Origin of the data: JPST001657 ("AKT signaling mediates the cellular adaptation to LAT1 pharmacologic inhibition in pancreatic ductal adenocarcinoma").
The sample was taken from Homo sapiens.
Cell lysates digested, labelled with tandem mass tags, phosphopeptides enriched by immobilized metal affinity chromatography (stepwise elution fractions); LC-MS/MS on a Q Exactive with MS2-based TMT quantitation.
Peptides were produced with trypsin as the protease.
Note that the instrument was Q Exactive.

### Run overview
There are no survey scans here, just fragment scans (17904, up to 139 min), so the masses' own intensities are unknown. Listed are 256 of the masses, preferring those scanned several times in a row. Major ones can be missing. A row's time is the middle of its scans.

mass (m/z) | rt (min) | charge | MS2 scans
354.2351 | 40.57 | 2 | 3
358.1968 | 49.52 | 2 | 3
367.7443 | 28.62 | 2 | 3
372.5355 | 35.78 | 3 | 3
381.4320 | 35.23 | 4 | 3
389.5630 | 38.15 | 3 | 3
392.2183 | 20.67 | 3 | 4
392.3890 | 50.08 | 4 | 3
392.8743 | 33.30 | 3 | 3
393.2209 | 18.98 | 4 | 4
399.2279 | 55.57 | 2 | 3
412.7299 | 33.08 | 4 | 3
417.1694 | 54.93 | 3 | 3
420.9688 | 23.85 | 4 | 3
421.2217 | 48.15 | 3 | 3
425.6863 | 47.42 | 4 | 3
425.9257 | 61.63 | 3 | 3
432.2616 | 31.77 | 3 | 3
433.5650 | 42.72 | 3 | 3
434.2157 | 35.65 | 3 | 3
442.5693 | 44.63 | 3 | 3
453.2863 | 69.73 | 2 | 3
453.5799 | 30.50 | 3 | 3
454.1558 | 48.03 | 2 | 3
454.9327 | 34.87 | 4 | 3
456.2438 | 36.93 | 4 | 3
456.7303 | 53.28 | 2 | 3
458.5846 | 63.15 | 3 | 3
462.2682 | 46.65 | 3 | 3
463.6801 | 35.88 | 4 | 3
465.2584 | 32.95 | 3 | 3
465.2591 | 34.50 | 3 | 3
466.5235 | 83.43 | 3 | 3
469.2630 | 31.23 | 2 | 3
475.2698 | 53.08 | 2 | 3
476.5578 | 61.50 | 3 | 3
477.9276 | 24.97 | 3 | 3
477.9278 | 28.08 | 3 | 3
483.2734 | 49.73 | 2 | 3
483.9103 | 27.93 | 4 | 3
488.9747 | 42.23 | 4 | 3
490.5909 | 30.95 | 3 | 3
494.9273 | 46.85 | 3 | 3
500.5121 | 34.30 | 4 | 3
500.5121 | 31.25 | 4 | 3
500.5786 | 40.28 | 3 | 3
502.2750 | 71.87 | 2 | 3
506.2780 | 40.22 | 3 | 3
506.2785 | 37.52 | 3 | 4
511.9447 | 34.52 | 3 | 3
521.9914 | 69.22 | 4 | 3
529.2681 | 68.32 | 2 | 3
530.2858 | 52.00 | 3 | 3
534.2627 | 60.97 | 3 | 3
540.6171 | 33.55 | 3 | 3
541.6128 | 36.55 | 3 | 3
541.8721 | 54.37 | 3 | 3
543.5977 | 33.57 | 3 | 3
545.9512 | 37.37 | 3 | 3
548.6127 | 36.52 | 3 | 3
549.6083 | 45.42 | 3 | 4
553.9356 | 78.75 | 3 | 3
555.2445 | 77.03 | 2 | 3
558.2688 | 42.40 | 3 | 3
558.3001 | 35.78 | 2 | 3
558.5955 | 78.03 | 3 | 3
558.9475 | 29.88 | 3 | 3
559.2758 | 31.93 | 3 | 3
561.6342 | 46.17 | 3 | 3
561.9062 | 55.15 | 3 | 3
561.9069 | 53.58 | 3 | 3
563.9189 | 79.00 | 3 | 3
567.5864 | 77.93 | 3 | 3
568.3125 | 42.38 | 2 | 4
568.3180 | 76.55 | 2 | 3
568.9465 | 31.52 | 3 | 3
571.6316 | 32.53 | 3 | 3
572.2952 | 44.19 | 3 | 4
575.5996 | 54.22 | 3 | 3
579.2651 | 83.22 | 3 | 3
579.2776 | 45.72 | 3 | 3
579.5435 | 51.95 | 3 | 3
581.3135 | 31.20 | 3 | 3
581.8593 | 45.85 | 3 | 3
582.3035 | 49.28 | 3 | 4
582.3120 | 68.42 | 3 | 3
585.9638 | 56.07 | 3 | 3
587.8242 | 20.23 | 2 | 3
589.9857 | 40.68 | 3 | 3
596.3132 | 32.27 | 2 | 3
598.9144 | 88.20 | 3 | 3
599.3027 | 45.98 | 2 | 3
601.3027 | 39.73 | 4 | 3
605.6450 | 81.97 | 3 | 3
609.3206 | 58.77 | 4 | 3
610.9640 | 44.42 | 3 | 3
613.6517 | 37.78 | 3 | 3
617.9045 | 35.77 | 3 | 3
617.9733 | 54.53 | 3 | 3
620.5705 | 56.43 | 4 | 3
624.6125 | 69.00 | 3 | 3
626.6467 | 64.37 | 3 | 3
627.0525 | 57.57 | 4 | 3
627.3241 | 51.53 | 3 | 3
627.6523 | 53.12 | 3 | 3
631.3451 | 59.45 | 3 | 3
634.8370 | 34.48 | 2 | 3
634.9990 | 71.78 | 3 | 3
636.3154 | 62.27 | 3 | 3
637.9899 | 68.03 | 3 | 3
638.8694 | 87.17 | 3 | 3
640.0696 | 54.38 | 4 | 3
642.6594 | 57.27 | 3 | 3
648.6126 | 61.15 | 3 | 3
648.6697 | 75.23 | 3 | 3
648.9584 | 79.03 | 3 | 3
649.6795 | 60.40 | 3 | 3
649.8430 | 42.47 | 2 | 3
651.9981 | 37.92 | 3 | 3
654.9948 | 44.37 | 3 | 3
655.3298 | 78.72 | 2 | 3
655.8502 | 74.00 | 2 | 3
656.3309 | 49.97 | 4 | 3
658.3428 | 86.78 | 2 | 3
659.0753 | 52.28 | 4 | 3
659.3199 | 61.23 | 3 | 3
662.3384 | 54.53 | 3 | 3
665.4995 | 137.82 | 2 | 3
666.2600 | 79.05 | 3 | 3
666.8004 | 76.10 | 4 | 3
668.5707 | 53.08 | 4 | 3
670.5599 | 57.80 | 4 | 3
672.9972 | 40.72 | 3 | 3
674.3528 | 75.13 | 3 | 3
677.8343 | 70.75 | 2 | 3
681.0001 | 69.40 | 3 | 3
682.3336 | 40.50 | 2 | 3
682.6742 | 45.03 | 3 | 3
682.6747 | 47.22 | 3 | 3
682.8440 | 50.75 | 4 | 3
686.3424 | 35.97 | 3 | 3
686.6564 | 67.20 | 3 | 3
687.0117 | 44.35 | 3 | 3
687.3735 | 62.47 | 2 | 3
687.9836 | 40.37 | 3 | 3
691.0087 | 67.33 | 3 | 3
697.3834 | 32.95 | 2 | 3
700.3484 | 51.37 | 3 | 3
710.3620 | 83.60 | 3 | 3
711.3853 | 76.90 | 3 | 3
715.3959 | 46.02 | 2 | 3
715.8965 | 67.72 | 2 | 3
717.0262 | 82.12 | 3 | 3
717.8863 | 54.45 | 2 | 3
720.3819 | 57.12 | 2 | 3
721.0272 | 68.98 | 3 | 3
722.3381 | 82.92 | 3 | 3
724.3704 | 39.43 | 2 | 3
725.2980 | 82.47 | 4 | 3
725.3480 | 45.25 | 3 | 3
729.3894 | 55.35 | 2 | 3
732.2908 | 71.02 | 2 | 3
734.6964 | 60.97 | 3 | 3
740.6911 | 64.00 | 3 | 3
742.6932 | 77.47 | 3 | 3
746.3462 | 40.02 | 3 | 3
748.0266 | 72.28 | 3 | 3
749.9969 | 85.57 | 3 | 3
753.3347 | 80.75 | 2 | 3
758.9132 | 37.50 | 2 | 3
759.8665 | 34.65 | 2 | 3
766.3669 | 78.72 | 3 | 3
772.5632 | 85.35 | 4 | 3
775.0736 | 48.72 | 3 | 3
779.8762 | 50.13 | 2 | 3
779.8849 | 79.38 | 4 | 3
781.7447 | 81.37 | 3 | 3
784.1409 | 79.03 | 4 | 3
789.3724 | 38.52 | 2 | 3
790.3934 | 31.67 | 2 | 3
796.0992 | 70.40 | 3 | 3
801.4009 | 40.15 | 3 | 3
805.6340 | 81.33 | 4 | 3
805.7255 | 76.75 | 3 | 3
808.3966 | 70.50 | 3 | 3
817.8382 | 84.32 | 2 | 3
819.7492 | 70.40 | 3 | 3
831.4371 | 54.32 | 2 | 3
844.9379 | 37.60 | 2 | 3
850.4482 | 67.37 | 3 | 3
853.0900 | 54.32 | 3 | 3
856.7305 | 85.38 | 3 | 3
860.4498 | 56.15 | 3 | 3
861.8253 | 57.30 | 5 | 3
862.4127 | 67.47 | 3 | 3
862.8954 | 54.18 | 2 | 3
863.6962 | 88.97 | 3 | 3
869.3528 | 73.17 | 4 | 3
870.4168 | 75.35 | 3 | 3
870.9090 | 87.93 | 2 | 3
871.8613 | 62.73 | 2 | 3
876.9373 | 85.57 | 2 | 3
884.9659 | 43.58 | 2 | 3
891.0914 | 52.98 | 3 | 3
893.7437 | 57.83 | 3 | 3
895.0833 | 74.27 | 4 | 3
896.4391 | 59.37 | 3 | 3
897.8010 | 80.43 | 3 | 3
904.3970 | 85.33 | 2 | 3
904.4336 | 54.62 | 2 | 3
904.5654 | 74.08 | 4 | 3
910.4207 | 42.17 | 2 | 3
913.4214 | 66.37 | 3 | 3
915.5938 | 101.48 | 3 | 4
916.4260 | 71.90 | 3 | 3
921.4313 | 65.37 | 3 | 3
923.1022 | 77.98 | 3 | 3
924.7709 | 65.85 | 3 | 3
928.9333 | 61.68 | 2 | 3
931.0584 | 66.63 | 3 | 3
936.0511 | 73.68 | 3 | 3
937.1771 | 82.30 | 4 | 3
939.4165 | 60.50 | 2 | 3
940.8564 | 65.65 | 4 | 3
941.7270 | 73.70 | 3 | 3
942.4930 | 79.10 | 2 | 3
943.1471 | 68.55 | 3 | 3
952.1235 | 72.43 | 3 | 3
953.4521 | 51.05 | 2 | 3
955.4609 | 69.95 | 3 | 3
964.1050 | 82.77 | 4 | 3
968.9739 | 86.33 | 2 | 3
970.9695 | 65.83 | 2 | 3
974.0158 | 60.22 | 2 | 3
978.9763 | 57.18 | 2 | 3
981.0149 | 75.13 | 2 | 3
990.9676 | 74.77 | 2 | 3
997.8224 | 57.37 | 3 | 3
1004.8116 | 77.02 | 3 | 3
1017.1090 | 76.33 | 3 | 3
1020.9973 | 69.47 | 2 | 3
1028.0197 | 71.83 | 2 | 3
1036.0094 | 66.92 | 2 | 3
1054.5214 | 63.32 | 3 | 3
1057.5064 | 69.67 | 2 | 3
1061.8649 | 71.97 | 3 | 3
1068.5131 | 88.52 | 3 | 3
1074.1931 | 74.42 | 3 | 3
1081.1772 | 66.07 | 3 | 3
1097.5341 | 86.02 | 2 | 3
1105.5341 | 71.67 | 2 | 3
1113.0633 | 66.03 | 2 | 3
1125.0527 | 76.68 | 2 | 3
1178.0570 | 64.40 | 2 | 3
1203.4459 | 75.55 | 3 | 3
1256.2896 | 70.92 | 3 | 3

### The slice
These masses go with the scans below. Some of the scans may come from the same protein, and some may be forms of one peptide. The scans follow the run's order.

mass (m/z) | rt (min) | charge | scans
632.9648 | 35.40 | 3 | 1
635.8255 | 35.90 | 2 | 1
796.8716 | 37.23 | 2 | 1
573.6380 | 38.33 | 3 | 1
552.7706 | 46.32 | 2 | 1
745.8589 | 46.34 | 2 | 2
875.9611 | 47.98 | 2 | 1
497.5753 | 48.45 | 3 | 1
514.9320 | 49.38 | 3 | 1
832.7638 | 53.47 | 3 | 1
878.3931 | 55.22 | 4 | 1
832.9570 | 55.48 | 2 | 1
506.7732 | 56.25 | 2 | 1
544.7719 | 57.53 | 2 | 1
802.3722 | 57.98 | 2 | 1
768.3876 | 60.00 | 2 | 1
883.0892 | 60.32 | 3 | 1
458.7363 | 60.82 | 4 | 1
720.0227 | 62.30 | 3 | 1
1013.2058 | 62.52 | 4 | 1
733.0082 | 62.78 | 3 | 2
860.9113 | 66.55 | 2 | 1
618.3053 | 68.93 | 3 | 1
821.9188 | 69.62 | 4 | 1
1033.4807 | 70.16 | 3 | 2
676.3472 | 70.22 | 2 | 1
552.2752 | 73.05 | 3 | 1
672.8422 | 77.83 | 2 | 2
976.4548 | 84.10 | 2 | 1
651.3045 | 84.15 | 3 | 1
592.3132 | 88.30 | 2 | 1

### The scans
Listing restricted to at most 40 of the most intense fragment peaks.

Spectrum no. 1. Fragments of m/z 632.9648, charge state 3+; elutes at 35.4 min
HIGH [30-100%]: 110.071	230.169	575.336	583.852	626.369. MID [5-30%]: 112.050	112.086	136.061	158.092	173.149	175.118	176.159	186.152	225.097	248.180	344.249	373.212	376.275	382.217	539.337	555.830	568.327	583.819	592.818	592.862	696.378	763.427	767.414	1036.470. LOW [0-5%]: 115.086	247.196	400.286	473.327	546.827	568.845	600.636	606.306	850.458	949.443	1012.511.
Match: [TMT6plex]-SS[Phospho]SSSSQSSHSYK[TMT6plex] (very low) / [TMT6plex]-SSSS[Phospho]SSQSSHSYK[TMT6plex] (very low) / [TMT6plex]-SSSSS[Phospho]SQSSHSYK[TMT6plex] (very low) / [TMT6plex]-SSS[Phospho]SSSQSSHSYK[TMT6plex] (very low)
The peaks do not settle the modification site.
From: Thyroid hormone receptor-associated protein 3 (THRAP3, Q9Y2W1), if the peptide is right
Peak labels under the best match: 110.071 = immonium H; 230.169 = whole tag; 373.212 = y4-H2O(2+); 376.275 = y1; 382.217 = y4(2+); 539.337 = y2; 626.369 = y3; 763.427 = y4; 850.458 = y5; 949.443 = b8-H3PO4; 1036.470 = b9-H3PO4

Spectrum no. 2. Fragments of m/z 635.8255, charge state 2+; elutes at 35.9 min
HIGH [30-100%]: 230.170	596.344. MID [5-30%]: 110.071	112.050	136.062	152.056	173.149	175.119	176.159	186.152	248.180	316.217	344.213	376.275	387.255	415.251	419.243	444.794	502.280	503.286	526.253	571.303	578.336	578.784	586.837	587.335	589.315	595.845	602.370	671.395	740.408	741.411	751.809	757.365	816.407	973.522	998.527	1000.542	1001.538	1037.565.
Match: [TMT6plex]-NASS[Phospho]PEK[TMT6plex] (high)
From: Targeting protein for Xklp2 (TPX2, Q9ULW0)
Peak labels: 230.170 = whole tag; 316.217 = a1; 344.213 = b1; 376.275 = y1; 387.255 = a2; 415.251 = b2; 502.280 = b3; 571.303 = b4-H3PO4; 586.837 = precursor-H3PO4(2+); 602.370 = y3; 671.395 = y4-H3PO4

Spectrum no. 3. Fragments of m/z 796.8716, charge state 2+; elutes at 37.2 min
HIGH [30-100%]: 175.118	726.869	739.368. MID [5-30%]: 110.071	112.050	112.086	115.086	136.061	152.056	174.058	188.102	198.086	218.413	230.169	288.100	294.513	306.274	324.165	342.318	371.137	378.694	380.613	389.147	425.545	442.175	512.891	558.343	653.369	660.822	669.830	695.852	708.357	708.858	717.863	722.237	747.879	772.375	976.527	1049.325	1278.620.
Match: [Acetyl]-MNTAPSRPS[Phospho]PTRR (low) / [Acetyl]-MNTAPSRPSPT[Phospho]RR (very low) / [Acetyl]-MNTAPS[Phospho]RPSPTRR (very low)
The peaks do not settle the modification site.
From: Nuclear receptor coactivator 5 (NCOA5, Q9HCD5)
Peak labels under the best match: 112.086 = immonium R-NH3; 174.058 = b1; 175.118 = y1; 288.100 = b2; 371.137 = b3-H2O; 389.147 = b3; 442.175 = b4-H2O; 660.822 = b12-H3PO4(2+); 747.879 = precursor-H3PO4(2+)

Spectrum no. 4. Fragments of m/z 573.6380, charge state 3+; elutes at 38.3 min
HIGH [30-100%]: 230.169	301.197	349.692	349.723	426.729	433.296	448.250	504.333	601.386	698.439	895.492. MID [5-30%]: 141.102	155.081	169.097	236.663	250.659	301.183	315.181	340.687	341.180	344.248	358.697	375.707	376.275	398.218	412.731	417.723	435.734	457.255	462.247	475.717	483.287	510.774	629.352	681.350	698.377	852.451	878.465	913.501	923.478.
Match: [TMT6plex]-RNES[Phospho]PGAPPAGK[TMT6plex] (high)
From: Regulator of G-protein signaling 3 (RGS3, P49796)
Peak labels: 141.102 = int(AP-CO); 155.081 = int(PG); 169.097 = int(AP); 230.169 = whole tag; 250.659 = b2(2+); 301.197 = y4(2+); 315.181 = b3(2+); 349.692 = b4-H3PO4(2+); 349.723 = y5(2+); 376.275 = y1; 398.218 = b5-H3PO4(2+); 426.729 = b6-H3PO4(2+); 433.296 = y2; 462.247 = b7-H3PO4(2+); 475.717 = b6(2+); 483.287 = b2-NH3; 504.333 = y3; 510.774 = b8-H3PO4(2+); 601.386 = y4; 629.352 = b3; 698.377 = b4-H3PO4; 698.439 = y5; 852.451 = b6-H3PO4; 923.478 = b7-H3PO4

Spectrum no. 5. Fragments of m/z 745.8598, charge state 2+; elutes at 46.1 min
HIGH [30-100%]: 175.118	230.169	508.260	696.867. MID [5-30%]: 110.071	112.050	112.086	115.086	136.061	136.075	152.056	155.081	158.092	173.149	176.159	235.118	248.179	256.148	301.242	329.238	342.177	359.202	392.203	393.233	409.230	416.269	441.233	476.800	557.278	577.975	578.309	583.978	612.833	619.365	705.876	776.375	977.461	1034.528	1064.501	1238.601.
Match: [TMT6plex]-VSPSTSYT[Phospho]PSR (low) / [TMT6plex]-VSPS[Phospho]TSYTPSR (very low) / [TMT6plex]-VSPSTS[Phospho]YTPSR (very low) / [TMT6plex]-VSPST[Phospho]SYTPSR (very low)
The peaks do not settle the modification site.
From: Mini-chromosome maintenance complex-binding protein (MCMBP, Q9BTE3)
Peak labels under the best match: 112.086 = immonium R-NH3; 136.075 = immonium Y; 158.092 = y1-NH3; 175.118 = y1; 230.169 = whole tag; 301.242 = a1; 329.238 = b1; 342.177 = y3-NH3; 359.202 = y3; 416.269 = b2; 696.867 = precursor-H3PO4(2+); 977.461 = y9-H3PO4; 1034.528 = b8-H3PO4; 1064.501 = y10-H3PO4

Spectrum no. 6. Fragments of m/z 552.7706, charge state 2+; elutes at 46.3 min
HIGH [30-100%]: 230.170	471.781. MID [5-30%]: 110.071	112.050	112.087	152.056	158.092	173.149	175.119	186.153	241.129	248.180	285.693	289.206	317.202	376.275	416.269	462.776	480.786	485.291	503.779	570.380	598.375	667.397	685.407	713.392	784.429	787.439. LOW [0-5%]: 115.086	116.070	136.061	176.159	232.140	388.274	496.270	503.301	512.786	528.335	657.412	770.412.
Match: [TMT6plex]-SVSLS[Phospho]M[Oxidation]R (medium) / [TMT6plex]-SVS[Phospho]LSM[Oxidation]R (very low)
The peaks do not settle the modification site.
From: BCL2/adenovirus E1B 19 kDa protein-interacting protein 3-like (BNIP3L, O60238)
Peak labels under the best match: 112.087 = immonium R-NH3; 158.092 = y1-NH3; 175.119 = y1; 230.170 = whole tag; 289.206 = a1; 317.202 = b1; 388.274 = a2; 416.269 = b2; 485.291 = b3-H2O; 503.301 = b3; 503.779 = precursor-H3PO4(2+); 598.375 = b4-H2O; 685.407 = b5-H3PO4

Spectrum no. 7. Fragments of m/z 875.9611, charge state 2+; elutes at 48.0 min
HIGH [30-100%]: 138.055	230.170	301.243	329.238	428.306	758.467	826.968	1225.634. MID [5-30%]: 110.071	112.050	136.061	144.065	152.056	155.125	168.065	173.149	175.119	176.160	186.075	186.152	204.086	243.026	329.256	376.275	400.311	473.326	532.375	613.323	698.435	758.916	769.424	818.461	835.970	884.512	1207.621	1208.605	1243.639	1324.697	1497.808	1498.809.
Match: [TMT6plex]-VVPEDGS[Phospho]PEK[TMT6plex]R (high)
From: A-kinase anchor protein 17A (AKAP17A, Q02040)
Peak labels: 175.119 = y1; 230.170 = whole tag; 301.243 = a1; 329.238 = b1; 400.311 = a2; 428.306 = b2; 532.375 = y2; 613.323 = y9-H3PO4(2+); 758.467 = y4; 769.424 = b5; 826.968 = precursor-H3PO4(2+); 884.512 = y6-H3PO4; 1225.634 = y9-H3PO4; 1324.697 = y10-H3PO4

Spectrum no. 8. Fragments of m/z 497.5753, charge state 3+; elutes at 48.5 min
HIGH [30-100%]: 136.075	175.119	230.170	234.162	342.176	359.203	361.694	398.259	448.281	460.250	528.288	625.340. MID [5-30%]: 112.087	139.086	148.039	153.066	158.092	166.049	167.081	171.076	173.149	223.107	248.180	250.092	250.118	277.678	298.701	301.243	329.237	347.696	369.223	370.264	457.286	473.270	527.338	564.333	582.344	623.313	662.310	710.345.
Match: [TMT6plex]-VS[Phospho]PSTSYTPSR (high)
From: Mini-chromosome maintenance complex-binding protein (MCMBP, Q9BTE3)
Peak labels: 112.087 = immonium R-NH3; 136.075 = immonium Y; 158.092 = y1-NH3; 175.119 = y1; 230.170 = whole tag; 301.243 = a1; 329.237 = b1; 342.176 = y3-NH3; 359.203 = y3; 398.259 = b2-H3PO4; 460.250 = y4; 582.344 = b4-H3PO4; 623.313 = y5; 662.310 = b4-H2O; 710.345 = y6

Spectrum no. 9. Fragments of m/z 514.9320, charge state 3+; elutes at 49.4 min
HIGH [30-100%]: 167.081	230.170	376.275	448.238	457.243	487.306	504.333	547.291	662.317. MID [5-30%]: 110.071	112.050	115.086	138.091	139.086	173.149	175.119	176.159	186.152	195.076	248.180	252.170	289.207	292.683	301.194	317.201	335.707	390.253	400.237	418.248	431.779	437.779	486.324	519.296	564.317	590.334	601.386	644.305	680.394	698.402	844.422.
Match: [TMT6plex]-STEDLS[Phospho]PQK[TMT6plex] (high)
From: Erbin (ERBIN, Q96RT1)
Peak labels: 230.170 = whole tag; 289.207 = a1; 292.683 = y3-NH3(2+); 301.194 = y3(2+); 317.201 = b1; 335.707 = y4-H3PO4(2+); 376.275 = y1; 390.253 = a2; 400.237 = b2-H2O; 418.248 = b2; 486.324 = y2-H2O; 487.306 = y2-NH3; 504.333 = y2; 519.296 = a3; 547.291 = b3; 601.386 = y3; 644.305 = b4-H2O; 662.317 = b4; 844.422 = b6-H3PO4

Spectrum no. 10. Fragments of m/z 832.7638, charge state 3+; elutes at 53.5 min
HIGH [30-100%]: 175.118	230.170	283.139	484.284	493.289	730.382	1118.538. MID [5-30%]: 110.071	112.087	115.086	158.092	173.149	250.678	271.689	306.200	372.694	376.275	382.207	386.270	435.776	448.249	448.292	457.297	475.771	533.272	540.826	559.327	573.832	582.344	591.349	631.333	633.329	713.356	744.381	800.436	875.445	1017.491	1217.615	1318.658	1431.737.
Match: [TMT6plex]-RRS[Phospho]IQDLTVTGTEPGQVSSR (high)
From: Mitogen-activated protein kinase kinase kinase 7 (MAP3K7, O43318)
Peak labels: 112.087 = immonium R-NH3; 158.092 = y1-NH3; 175.118 = y1; 230.170 = whole tag; 271.689 = b2(2+); 283.139 = int(PGQ); 306.200 = b3-H3PO4(2+); 382.207 = int(PGQV); 386.270 = b1; 448.249 = y4; 484.284 = b6-H3PO4(2+); 533.272 = b6(2+); 540.826 = b7-H3PO4(2+); 591.349 = b8-H3PO4(2+); 631.333 = b8-H2O(2+); 633.329 = y6; 713.356 = y7-NH3; 730.382 = y7; 875.445 = b13-NH3(2+); 1017.491 = y10; 1118.538 = y11; 1217.615 = y12; 1318.658 = y13; 1431.737 = y14

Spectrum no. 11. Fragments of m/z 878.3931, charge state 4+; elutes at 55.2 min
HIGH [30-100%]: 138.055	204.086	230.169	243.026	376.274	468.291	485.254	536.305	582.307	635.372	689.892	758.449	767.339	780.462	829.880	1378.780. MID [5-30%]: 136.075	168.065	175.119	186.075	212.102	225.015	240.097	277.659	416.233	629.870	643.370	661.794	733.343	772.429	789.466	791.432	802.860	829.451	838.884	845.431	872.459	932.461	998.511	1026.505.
Match: [TMT6plex]-ADS[Phospho]PPPSYPTQQAEQAPNTC[Carbamidomethyl]EC[Carbamidomethyl]HVC[Carbamidomethyl]K[TMT6plex] (fairly high)
From: Protein FAM193A (FAM193A, P78312)
Peak labels: 136.075 = immonium Y; 230.169 = whole tag; 376.274 = y1; 416.233 = b2; 485.254 = b3-H3PO4; 536.305 = y2; 582.307 = b4-H3PO4; 635.372 = y3; 661.794 = y8(2+); 767.339 = y10(2+); 772.429 = y4; 802.860 = y11(2+); 932.461 = y5; 1026.505 = b8-H3PO4

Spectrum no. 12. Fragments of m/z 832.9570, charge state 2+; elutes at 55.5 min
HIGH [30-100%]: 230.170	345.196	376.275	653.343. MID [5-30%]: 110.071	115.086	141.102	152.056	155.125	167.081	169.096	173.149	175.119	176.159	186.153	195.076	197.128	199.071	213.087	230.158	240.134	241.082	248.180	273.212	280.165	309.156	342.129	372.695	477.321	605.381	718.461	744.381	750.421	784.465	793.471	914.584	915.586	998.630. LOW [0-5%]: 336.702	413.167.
Match: [TMT6plex]-DPQT[Phospho]PVLQTK[TMT6plex] (high)
From: Targeting protein for Xklp2 (TPX2, Q9ULW0)
Peak labels: 230.170 = whole tag; 345.196 = b1; 376.275 = y1; 477.321 = y2; 605.381 = y3; 653.343 = b4-H3PO4; 718.461 = y4; 914.584 = y6

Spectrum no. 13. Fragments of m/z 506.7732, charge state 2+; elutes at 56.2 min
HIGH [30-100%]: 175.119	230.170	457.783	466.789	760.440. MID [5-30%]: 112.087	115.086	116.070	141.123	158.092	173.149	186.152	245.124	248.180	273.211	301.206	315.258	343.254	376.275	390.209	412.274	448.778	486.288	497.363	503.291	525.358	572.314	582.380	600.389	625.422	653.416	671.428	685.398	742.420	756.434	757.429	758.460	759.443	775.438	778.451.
Match: [TMT6plex]-LS[Phospho]LGASR (fairly high) / [TMT6plex]-IS[Phospho]LGASR (very low)
These differ only by I and L, which have the same mass.
From: Mitogen-activated protein kinase kinase kinase 7 (MAP3K7, O43318) (or a close relative)
Peak labels under the best match: 112.087 = immonium R-NH3; 158.092 = y1-NH3; 175.119 = y1; 230.170 = whole tag; 245.124 = y2-NH3; 315.258 = a1; 343.254 = b1; 390.209 = y4; 412.274 = b2-H3PO4; 457.783 = precursor-H3PO4(2+); 503.291 = y5; 525.358 = b3-H3PO4; 572.314 = y6-H3PO4; 582.380 = b4-H3PO4; 653.416 = b5-H3PO4

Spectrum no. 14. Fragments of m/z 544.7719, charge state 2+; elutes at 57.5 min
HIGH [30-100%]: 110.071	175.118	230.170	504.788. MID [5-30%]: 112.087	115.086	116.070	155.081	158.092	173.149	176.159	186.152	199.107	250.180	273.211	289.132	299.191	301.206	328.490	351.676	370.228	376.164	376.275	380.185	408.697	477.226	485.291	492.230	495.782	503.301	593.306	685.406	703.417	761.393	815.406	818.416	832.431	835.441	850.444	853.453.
Match: [TMT6plex]-S[Phospho]VSLSMR (fairly high)
From: BCL2/adenovirus E1B 19 kDa protein-interacting protein 3-like (BNIP3L, O60238)
Peak labels: 112.087 = immonium R-NH3; 158.092 = y1-NH3; 175.118 = y1; 230.170 = whole tag; 289.132 = y2-NH3; 376.164 = y3-NH3; 485.291 = b3-H3PO4; 495.782 = precursor-H3PO4(2+); 593.306 = y5; 685.406 = b5-H3PO4

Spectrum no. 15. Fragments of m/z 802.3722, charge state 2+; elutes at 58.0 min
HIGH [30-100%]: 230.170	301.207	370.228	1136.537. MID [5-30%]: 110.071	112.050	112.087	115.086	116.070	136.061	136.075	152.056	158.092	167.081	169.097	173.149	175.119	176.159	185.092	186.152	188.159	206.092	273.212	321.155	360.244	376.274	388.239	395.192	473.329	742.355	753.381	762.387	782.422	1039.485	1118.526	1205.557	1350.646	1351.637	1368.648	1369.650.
Match: [TMT6plex]-AS[Phospho]PPAESMSVYR (fairly high)
From: Protein TANC2 (TANC2, Q9HCD6)
Peak labels: 112.087 = immonium R-NH3; 136.075 = immonium Y; 158.092 = y1-NH3; 169.097 = int(PA); 175.119 = y1; 230.170 = whole tag; 273.212 = a1; 301.207 = b1; 321.155 = y2-NH3; 370.228 = b2-H3PO4; 395.192 = int(PPAE); 742.355 = y6; 753.381 = precursor-H3PO4(2+); 1039.485 = y9; 1118.526 = y10-H2O; 1136.537 = y10; 1205.557 = y11-H3PO4

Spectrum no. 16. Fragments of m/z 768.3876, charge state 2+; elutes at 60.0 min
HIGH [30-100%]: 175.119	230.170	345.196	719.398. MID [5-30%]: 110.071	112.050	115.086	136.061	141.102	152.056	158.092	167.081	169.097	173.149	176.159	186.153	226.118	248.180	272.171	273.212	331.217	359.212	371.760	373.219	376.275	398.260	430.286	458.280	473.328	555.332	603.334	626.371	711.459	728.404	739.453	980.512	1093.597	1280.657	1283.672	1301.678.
Match: [TMT6plex]-DLPAIQES[Phospho]PTR (high)
From: Regulator of G-protein signaling 3 (RGS3, P49796)
Peak labels: 141.102 = int(PA-CO); 158.092 = y1-NH3; 169.097 = int(PA); 175.119 = y1; 230.170 = whole tag; 345.196 = b1; 373.219 = y3; 430.286 = a2; 458.280 = b2; 555.332 = b3; 626.371 = b4; 711.459 = a5; 719.398 = precursor-H3PO4(2+); 739.453 = b5; 980.512 = y9-H3PO4; 1093.597 = y10-H3PO4

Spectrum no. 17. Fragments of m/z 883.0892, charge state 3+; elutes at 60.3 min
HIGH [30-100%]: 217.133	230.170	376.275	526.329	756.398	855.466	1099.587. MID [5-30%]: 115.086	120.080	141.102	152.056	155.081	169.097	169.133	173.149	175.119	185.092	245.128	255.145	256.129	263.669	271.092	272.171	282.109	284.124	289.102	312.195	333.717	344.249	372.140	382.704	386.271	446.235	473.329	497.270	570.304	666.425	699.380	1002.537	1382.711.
Match: [TMT6plex]-RAS[Phospho]PAPSDSSPGEPFVGGPVSSPR (fairly high)
From: PH domain leucine-rich repeat-containing protein phosphatase 1 (PHLPP1, O60346)
Peak labels: 120.080 = immonium F; 141.102 = int(PA-CO); 155.081 = int(PG); 169.097 = int(PA); 175.119 = y1; 185.092 = int(PS); 217.133 = int(PF-CO); 230.170 = whole tag; 245.128 = int(PF); 255.145 = y2-NH3; 256.129 = int(APS); 263.669 = b3-H3PO4(2+); 272.171 = y2; 284.124 = int(PGE); 312.195 = b4-H3PO4(2+); 386.271 = b1; 446.235 = y4; 497.270 = b8-H3PO4(2+); 526.329 = b3-H3PO4; 699.380 = y7; 756.398 = y8; 855.466 = y9; 1002.537 = y10; 1099.587 = y11; 1382.711 = y14

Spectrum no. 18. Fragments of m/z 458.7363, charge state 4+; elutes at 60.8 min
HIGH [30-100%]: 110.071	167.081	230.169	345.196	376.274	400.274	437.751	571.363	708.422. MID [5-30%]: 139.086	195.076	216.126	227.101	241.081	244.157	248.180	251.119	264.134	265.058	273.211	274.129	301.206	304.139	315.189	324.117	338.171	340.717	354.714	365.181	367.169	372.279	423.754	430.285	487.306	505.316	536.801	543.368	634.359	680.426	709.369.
Match: [TMT6plex]-DLLHPS[Phospho]PEEEK[TMT6plex] (high)
From: Small ribosomal subunit protein eS27 (RPS27, P42677)
Peak labels: 110.071 = immonium H; 227.101 = int(PE); 230.169 = whole tag; 244.157 = y2-H2O(2+); 265.058 = int(PS[Phospho]); 345.196 = b1; 354.714 = b4(2+); 376.274 = y1; 430.285 = a2; 437.751 = b6-H3PO4(2+); 487.306 = y2-H2O; 505.316 = y2; 543.368 = a3; 571.363 = b3; 634.359 = y3; 680.426 = a4; 708.422 = b4

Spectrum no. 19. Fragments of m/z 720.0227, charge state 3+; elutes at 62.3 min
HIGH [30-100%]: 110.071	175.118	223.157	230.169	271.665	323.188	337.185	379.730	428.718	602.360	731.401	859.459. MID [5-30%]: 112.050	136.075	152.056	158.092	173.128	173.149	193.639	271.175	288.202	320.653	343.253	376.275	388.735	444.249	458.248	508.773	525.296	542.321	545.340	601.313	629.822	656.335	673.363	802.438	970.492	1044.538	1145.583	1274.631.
Match: [TMT6plex]-RSS[Phospho]MIETGQGAEGGLSLR (medium) / [TMT6plex]-RS[Phospho]SMIETGQGAEGGLSLR (very low)
The peaks do not settle the modification site.
From: Regulator of G-protein signaling 3 (RGS3, P49796)
Peak labels under the best match: 158.092 = y1-NH3; 175.118 = y1; 193.639 = b1(2+); 230.169 = whole tag; 271.175 = y2-NH3; 271.665 = b3-H3PO4(2+); 288.202 = y2; 320.653 = b3(2+); 337.185 = b4-H3PO4(2+); 458.248 = b6-H3PO4(2+); 508.773 = b7-H3PO4(2+); 542.321 = b3-H3PO4; 545.340 = y5; 601.313 = b9-H3PO4(2+); 602.360 = y6; 629.822 = b10-H3PO4(2+); 673.363 = b4-H3PO4; 731.401 = y7; 802.438 = y8; 859.459 = y9; 970.492 = y10-NH3; 1044.538 = y11; 1145.583 = y12; 1274.631 = y13

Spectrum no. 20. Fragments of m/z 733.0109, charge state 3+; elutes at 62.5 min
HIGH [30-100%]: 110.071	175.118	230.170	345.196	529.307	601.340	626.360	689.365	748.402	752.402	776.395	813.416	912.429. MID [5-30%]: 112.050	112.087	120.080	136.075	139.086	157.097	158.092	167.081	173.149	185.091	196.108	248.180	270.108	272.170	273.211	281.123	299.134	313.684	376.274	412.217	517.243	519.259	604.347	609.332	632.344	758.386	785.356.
Match: [TMT6plex]-NSSLGSPSNLC[Carbamidomethyl]GS[Phospho]PPGSIR selected as M+1 (low) / [TMT6plex]-N[Deamidated]S[Phospho]SLGSPSNLC[Carbamidomethyl]GSPPGSIR (very low)
From: RING finger protein unkempt homolog (UNK, Q9C0B0), if the peptide is right
Peak labels under the best match: 112.087 = immonium R-NH3; 158.092 = y1-NH3; 175.118 = y1; 230.170 = whole tag; 281.123 = int(PSN-H2O); 299.134 = int(PSN); 313.684 = y6(2+); 412.217 = int(PSNL); 529.307 = y5; 609.332 = y6-NH3; 626.360 = y6; 752.402 = y8-H3PO4; 758.386 = b6-NH3; 912.429 = y9-H3PO4

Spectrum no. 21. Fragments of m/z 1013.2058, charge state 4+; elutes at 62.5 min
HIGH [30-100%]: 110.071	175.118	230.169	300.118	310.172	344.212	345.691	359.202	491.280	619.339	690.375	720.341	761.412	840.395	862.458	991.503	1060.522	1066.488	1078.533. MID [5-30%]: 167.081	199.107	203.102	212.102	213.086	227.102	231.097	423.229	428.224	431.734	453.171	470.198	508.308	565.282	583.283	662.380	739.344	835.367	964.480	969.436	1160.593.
Match: [TMT6plex]-NFQAATESVPNSGNIHNGSLEQTEEPETSSHS[Phospho]PSR selected as M+2 (fairly high)
From: Protein FAM193A (FAM193A, P78312)
Peak labels: 110.071 = immonium H; 175.118 = y1; 199.107 = int(EP-CO); 203.102 = int(TE-CO); 212.102 = int(PN); 213.086 = int(TE-H2O); 227.102 = int(EP); 230.169 = whole tag; 231.097 = int(TE); 344.212 = b1; 359.202 = y3; 428.224 = y4-H3PO4; 470.198 = int(PNSGN); 491.280 = b2; 565.282 = y5-H3PO4; 583.283 = int(PNSGNI); 619.339 = b3; 662.380 = a4; 690.375 = b4; 739.344 = y7-H3PO4; 761.412 = b5; 840.395 = y8-H3PO4; 862.458 = b6; 969.436 = y9-H3PO4; 991.503 = b7; 1060.522 = b8-H2O; 1066.488 = y10-H3PO4; 1078.533 = b8

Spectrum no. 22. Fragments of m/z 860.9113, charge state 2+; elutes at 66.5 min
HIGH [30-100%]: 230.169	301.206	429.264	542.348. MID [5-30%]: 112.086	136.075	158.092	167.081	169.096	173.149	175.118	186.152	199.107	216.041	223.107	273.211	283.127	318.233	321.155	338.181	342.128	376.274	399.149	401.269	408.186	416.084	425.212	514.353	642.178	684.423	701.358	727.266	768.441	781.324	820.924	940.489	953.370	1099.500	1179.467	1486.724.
Match: [TMT6plex]-AQIPEGDY[Phospho]LSYR (high)
From: Erbin (ERBIN, Q96RT1)
Peak labels: 112.086 = immonium R-NH3; 136.075 = immonium Y; 158.092 = y1-NH3; 175.118 = y1; 216.041 = immonium Y(ph); 230.169 = whole tag; 273.211 = a1; 301.206 = b1; 321.155 = y2-NH3; 338.181 = y2; 399.149 = int(PEGD); 401.269 = a2; 408.186 = y3-NH3; 416.084 = int(GDY[Phospho]); 425.212 = y3; 429.264 = b2; 514.353 = a3; 542.348 = b3; 642.178 = int(PEGDY[Phospho]); 768.441 = b5; 781.324 = y5; 940.489 = b7; 953.370 = y7; 1179.467 = y9

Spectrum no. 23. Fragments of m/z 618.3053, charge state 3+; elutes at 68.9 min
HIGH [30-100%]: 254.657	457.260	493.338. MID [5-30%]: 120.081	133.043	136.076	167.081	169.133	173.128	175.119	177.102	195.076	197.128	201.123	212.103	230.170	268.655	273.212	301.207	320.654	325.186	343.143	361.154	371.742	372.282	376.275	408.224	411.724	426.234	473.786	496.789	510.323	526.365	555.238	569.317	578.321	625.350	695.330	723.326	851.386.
Match: [TMT6plex]-ASS[Phospho]PAQC[Carbamidomethyl]VTPVQTVV (medium) / [TMT6plex]-AS[Phospho]SPAQC[Carbamidomethyl]VTPVQTVV (very low)
The peaks do not settle the modification site.
From: Phosphatidylinositol-3,5-bisphosphate 3-phosphatase MTMR2 (MTMR2, Q13614)
Peak labels under the best match: 133.043 = immonium C(cam); 230.170 = whole tag; 273.212 = a1; 301.207 = b1; 457.260 = b3-H3PO4; 555.238 = b3; 625.350 = b5-H3PO4; 695.330 = a5; 723.326 = b5; 851.386 = b6

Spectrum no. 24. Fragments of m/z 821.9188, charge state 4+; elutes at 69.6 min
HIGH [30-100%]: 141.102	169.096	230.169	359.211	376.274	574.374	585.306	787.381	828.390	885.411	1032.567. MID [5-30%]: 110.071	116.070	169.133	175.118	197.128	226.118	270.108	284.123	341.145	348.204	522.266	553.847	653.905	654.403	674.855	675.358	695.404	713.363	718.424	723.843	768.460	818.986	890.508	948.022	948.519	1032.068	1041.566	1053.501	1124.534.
Match: [TMT6plex]-EPEQDGPAAPADGSTVESLPRPLS[Phospho]PTK[TMT6plex] (high)
From: Apoptosis-stimulating of p53 protein 1 (PPP1R13B, Q96KQ4)
Peak labels: 141.102 = int(PA-CO); 169.096 = int(PA); 226.118 = int(GPA); 230.169 = whole tag; 270.108 = int(DGP); 284.123 = int(PAD); 341.145 = int(DGPA); 359.211 = b1; 376.274 = y1; 553.847 = y8-H3PO4(2+); 574.374 = y3; 585.306 = b3; 653.905 = y10-H3PO4(2+); 713.363 = b4; 718.424 = y11-H3PO4(2+); 828.390 = b5; 885.411 = b6; 890.508 = y15-H3PO4(2+); 948.022 = y16-H3PO4(2+); 948.519 = y16-H3PO4(2+) 13C; 1032.068 = y18-H3PO4(2+); 1032.567 = y18-H3PO4(2+) 13C; 1053.501 = b8; 1124.534 = b9

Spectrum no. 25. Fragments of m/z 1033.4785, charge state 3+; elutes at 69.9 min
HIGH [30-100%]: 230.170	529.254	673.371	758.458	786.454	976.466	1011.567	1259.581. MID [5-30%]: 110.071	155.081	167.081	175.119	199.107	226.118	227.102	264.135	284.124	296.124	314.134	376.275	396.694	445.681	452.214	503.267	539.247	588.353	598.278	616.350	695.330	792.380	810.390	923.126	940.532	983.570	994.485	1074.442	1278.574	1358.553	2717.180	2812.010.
Match: [TMT6plex]-SGELGLPGAPESSTASAPGEPSPPS[Phospho]PPC[Carbamidomethyl]R (fairly high)
From: DDB1- and CUL4-associated factor 10 (DCAF10, Q5QP82)
Peak labels: 155.081 = int(PG); 175.119 = y1; 199.107 = int(PE-CO); 226.118 = int(PGA); 227.102 = int(PE); 230.170 = whole tag; 284.124 = int(PGE); 296.124 = int(PES-H2O); 314.134 = int(PES); 396.694 = y7-H3PO4(2+); 445.681 = y7(2+); 452.214 = int(PGAPE); 503.267 = b3; 529.254 = y4; 539.247 = int(PGAPES); 588.353 = a4; 598.278 = y5-H3PO4; 616.350 = b4; 673.371 = b5; 695.330 = y6-H3PO4; 758.458 = a6; 786.454 = b6; 792.380 = y7-H3PO4; 940.532 = b8; 976.466 = y9-H3PO4; 983.570 = a9; 1011.567 = b9; 1074.442 = y9; 1259.581 = y12-H3PO4

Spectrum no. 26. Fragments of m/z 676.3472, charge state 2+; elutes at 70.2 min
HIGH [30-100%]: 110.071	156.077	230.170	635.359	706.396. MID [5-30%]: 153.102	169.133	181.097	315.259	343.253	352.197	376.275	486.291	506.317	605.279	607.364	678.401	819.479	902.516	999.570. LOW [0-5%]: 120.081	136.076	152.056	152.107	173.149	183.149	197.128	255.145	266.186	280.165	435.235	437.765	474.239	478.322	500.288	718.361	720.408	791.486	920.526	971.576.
Match: [TMT6plex]-LYEALT[Phospho]PVH (high)
From: Cleavage and polyadenylation specificity factor subunit 3 (CPSF3, Q9UKF6)
Peak labels: 110.071 = immonium H; 136.076 = immonium Y; 156.077 = y1; 169.133 = int(PV-CO); 197.128 = int(PV); 230.170 = whole tag; 255.145 = y2; 315.259 = a1; 343.253 = b1; 352.197 = y3; 435.235 = y4-H3PO4; 478.322 = a2; 506.317 = b2; 607.364 = a3; 635.359 = b3; 678.401 = a4; 706.396 = b4; 791.486 = a5; 819.479 = b5; 902.516 = b6-H3PO4; 999.570 = b7-H3PO4

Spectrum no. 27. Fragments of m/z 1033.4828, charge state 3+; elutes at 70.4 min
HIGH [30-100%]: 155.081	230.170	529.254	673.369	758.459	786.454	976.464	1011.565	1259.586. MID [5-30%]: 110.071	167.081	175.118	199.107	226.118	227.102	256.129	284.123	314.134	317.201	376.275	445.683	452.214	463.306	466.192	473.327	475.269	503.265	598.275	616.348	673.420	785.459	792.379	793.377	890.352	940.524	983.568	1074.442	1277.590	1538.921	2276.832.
The same precursor as scan 25. The peaks in common include that scan's b5, b6, b8, b9, y1, y4, y7(2+) and y9.
Match: [TMT6plex]-SGELGLPGAPESSTASAPGEPSPPS[Phospho]PPC[Carbamidomethyl]R (fairly high)
From: DDB1- and CUL4-associated factor 10 (DCAF10, Q5QP82)
Peak labels: 155.081 = int(PG); 175.118 = y1; 199.107 = int(PE-CO); 226.118 = int(PGA); 227.102 = int(PE); 230.170 = whole tag; 256.129 = int(SAP); 284.123 = int(PGE); 314.134 = int(PES); 317.201 = b1; 445.683 = y7(2+); 452.214 = int(PGAPE); 475.269 = a3; 503.265 = b3; 529.254 = y4; 598.275 = y5-H3PO4; 616.348 = b4; 673.369 = b5; 758.459 = a6; 786.454 = b6; 792.379 = y7-H3PO4; 890.352 = y7; 940.524 = b8; 976.464 = y9-H3PO4; 983.568 = a9; 1011.565 = b9; 1074.442 = y9; 1259.586 = y12-H3PO4

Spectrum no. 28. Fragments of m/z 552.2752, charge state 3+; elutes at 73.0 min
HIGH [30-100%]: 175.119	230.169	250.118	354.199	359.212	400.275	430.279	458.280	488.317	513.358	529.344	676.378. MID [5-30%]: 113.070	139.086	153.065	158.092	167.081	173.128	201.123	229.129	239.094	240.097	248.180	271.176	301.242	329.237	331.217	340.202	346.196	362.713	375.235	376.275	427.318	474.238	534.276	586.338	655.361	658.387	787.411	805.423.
Match: [TMT6plex]-EVQS[Phospho]PEGMISLR (high)
From: Nucleolar protein 6 (NOL6, Q9H6R4)
Peak labels: 158.092 = y1-NH3; 173.128 = int(IS-CO); 175.119 = y1; 201.123 = int(IS); 230.169 = whole tag; 271.176 = y2-NH3; 331.217 = a1; 359.212 = b1; 375.235 = y3; 458.280 = b2; 488.317 = y4; 586.338 = b3; 655.361 = b4-H3PO4; 676.378 = y6; 787.411 = y7-H2O; 805.423 = y7

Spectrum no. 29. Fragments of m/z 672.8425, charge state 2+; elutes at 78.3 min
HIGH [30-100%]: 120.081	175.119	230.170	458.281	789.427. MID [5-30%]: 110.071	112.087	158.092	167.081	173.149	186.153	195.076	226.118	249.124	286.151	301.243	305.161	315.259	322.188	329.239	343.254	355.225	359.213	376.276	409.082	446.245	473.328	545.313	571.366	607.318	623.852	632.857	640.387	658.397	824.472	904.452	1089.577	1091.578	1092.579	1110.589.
Match: [TMT6plex]-IDIS[Phospho]PSTFR (fairly high) / [TMT6plex]-IDISPS[Phospho]TFR (very low)
The peaks do not settle the modification site.
From: Thyroid hormone receptor-associated protein 3 (THRAP3, Q9Y2W1)
Peak labels under the best match: 112.087 = immonium R-NH3; 120.081 = immonium F; 158.092 = y1-NH3; 175.119 = y1; 230.170 = whole tag; 249.124 = int(TF); 305.161 = y2-NH3; 315.259 = a1; 322.188 = y2; 343.254 = b1; 458.281 = b2; 571.366 = b3; 607.318 = y5; 623.852 = precursor-H3PO4(2+); 640.387 = b4-H3PO4; 789.427 = y7-H3PO4; 824.472 = b6-H3PO4

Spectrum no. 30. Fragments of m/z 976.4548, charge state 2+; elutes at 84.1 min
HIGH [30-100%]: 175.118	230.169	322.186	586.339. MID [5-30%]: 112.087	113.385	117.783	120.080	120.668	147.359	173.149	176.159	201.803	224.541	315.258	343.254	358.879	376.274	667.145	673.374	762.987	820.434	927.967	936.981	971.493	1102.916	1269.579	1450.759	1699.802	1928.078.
Match: [TMT6plex]-LQDSFAS[Phospho]ETNLDFR (low) / [TMT6plex]-LQDSFASET[Phospho]NLDFR (very low)
The peaks do not settle the modification site.
From: Nuclear pore complex protein Nup205 (NUP205, Q92621)
Peak labels under the best match: 112.087 = immonium R-NH3; 120.080 = immonium F; 175.118 = y1; 230.169 = whole tag; 315.258 = a1; 322.186 = y2; 343.254 = b1; 586.339 = b3; 673.374 = b4; 820.434 = b5

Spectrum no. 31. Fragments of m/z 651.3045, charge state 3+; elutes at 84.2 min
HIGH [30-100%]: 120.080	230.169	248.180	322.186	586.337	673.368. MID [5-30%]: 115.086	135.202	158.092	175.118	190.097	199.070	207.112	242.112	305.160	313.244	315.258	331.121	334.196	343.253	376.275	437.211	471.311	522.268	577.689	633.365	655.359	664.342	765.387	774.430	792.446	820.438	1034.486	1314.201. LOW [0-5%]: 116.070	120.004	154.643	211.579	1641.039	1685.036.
Match: [TMT6plex]-LQDSFAS[Phospho]ETNLDFR (fairly high)
From: Nuclear pore complex protein Nup205 (NUP205, Q92621)
Peak labels: 120.080 = immonium F; 158.092 = y1-NH3; 175.118 = y1; 230.169 = whole tag; 305.160 = y2-NH3; 315.258 = a1; 322.186 = y2; 331.121 = int(QDS); 343.253 = b1; 437.211 = y3; 471.311 = b2; 586.337 = b3; 655.359 = b4-H2O; 664.342 = y5; 673.368 = b4; 765.387 = y6; 792.446 = a5; 820.438 = b5; 1034.486 = y9-H3PO4

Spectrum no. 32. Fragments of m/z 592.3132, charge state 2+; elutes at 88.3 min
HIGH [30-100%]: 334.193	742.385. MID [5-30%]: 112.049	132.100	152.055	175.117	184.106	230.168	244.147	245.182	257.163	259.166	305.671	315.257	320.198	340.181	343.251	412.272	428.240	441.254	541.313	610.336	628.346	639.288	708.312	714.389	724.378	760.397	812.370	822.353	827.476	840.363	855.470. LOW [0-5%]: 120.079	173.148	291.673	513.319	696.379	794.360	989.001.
Match: [TMT6plex]-LS[Phospho]ESNLVI (high)
From: Tumor necrosis factor receptor superfamily member 19L (RELT, Q969Z4)
Peak labels: 132.100 = y1; 230.168 = whole tag; 315.257 = a1; 343.251 = b1; 412.272 = b2-H3PO4; 541.313 = b3-H3PO4; 628.346 = b4-H3PO4; 639.288 = b3; 708.312 = b4-H2O; 742.385 = b5-H3PO4; 812.370 = a5; 822.353 = b5-H2O; 840.363 = b5; 855.470 = b6-H3PO4

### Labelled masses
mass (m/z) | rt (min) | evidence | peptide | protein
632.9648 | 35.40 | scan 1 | [TMT6plex]-SS[Phospho]SSSSQSSHSYK[TMT6plex] (only a guess) | THRAP3, if the peptide is right
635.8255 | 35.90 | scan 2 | [TMT6plex]-NASS[Phospho]PEK[TMT6plex] | TPX2
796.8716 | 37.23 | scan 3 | [Acetyl]-MNTAPSRPS[Phospho]PTRR (site uncertain) | NCOA5
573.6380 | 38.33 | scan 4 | [TMT6plex]-RNES[Phospho]PGAPPAGK[TMT6plex] | RGS3
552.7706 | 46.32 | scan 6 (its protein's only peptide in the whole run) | [TMT6plex]-SVSLS[Phospho]M[Oxidation]R (site uncertain) | BNIP3L (rests on one peptide)
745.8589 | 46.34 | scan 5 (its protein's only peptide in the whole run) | [TMT6plex]-VSPSTSYT[Phospho]PSR (site uncertain) | MCMBP (rests on one peptide)
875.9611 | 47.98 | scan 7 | [TMT6plex]-VVPEDGS[Phospho]PEK[TMT6plex]R | AKAP17A
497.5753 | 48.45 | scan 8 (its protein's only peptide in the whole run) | [TMT6plex]-VS[Phospho]PSTSYTPSR | MCMBP (rests on one peptide)
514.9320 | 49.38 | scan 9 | [TMT6plex]-STEDLS[Phospho]PQK[TMT6plex] | ERBIN
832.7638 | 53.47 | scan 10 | [TMT6plex]-RRS[Phospho]IQDLTVTGTEPGQVSSR | MAP3K7
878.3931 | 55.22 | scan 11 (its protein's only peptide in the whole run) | [TMT6plex]-ADS[Phospho]PPPSYPTQQAEQAPNTC[Carbamidomethyl]EC[Carbamidomethyl]HVC[Carbamidomethyl]K[TMT6plex] | FAM193A (rests on one peptide)
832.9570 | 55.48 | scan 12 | [TMT6plex]-DPQT[Phospho]PVLQTK[TMT6plex] | TPX2
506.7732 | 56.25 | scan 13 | [TMT6plex]-LS[Phospho]LGASR | MAP3K7 (or a close relative)
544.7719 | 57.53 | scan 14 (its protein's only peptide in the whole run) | [TMT6plex]-S[Phospho]VSLSMR | BNIP3L (rests on one peptide)
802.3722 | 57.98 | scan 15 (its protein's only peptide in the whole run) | [TMT6plex]-AS[Phospho]PPAESMSVYR | TANC2 (rests on one peptide)
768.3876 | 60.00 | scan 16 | [TMT6plex]-DLPAIQES[Phospho]PTR | RGS3
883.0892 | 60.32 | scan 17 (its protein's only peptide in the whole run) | [TMT6plex]-RAS[Phospho]PAPSDSSPGEPFVGGPVSSPR | PHLPP1 (rests on one peptide)
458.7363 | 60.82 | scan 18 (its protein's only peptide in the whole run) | [TMT6plex]-DLLHPS[Phospho]PEEEK[TMT6plex] | RPS27 (rests on one peptide)
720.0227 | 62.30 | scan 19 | [TMT6plex]-RSS[Phospho]MIETGQGAEGGLSLR (site uncertain) | RGS3
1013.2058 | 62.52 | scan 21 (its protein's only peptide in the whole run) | [TMT6plex]-NFQAATESVPNSGNIHNGSLEQTEEPETSSHS[Phospho]PSR selected as M+2 | FAM193A (rests on one peptide)
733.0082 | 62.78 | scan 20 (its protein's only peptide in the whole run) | [TMT6plex]-NSSLGSPSNLC[Carbamidomethyl]GS[Phospho]PPGSIR selected as M+1 (only a guess) | UNK, if the peptide is right (rests on one peptide)
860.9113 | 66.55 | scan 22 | [TMT6plex]-AQIPEGDY[Phospho]LSYR | ERBIN
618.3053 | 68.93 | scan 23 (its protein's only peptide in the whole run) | [TMT6plex]-ASS[Phospho]PAQC[Carbamidomethyl]VTPVQTVV (site uncertain) | MTMR2 (rests on one peptide)
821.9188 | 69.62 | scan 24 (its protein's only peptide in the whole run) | [TMT6plex]-EPEQDGPAAPADGSTVESLPRPLS[Phospho]PTK[TMT6plex] | PPP1R13B (rests on one peptide)
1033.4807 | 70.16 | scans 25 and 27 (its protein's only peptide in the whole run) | [TMT6plex]-SGELGLPGAPESSTASAPGEPSPPS[Phospho]PPC[Carbamidomethyl]R | DCAF10 (rests on one peptide)
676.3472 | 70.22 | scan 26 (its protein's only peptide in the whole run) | [TMT6plex]-LYEALT[Phospho]PVH | CPSF3 (rests on one peptide)
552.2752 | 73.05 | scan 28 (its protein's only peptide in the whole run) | [TMT6plex]-EVQS[Phospho]PEGMISLR | NOL6 (rests on one peptide)
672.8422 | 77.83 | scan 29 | [TMT6plex]-IDIS[Phospho]PSTFR (site uncertain) | THRAP3
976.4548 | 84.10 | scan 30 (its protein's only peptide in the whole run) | [TMT6plex]-LQDSFAS[Phospho]ETNLDFR (site uncertain) | NUP205 (rests on one peptide)
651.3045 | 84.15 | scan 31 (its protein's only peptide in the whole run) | [TMT6plex]-LQDSFAS[Phospho]ETNLDFR | NUP205 (rests on one peptide)
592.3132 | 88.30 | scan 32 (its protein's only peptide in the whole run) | [TMT6plex]-LS[Phospho]ESNLVI | RELT (rests on one peptide)

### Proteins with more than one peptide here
- Scans 2 and 12: 2 peptides of Targeting protein for Xklp2 (TPX2, Q9ULW0). These scans cover residues 183-189 and 366-375 of its 747 residues.
- Scans 4, 16 and 19: 3 peptides of Regulator of G-protein signaling 3 (RGS3, P49796). These scans cover residues 799-809, 915-932 and 1041-1052 of its 1198 residues.
- Scans 9 and 22: 2 peptides of Erbin (ERBIN, Q96RT1). These scans cover residues 852-860 and 1097-1108 of its 1412 residues.
- Scans 10 and 13: 2 peptides of Mitogen-activated protein kinase kinase kinase 7 (MAP3K7, O43318). These scans cover residues 366-372 and 437-456 of its 606 residues. 1 of the peptides could also come from a close relative.
- Scans 11 and 21: 2 peptides of Protein FAM193A (FAM193A, P78312). These scans cover residues 391-416 and 954-988 of its 1265 residues.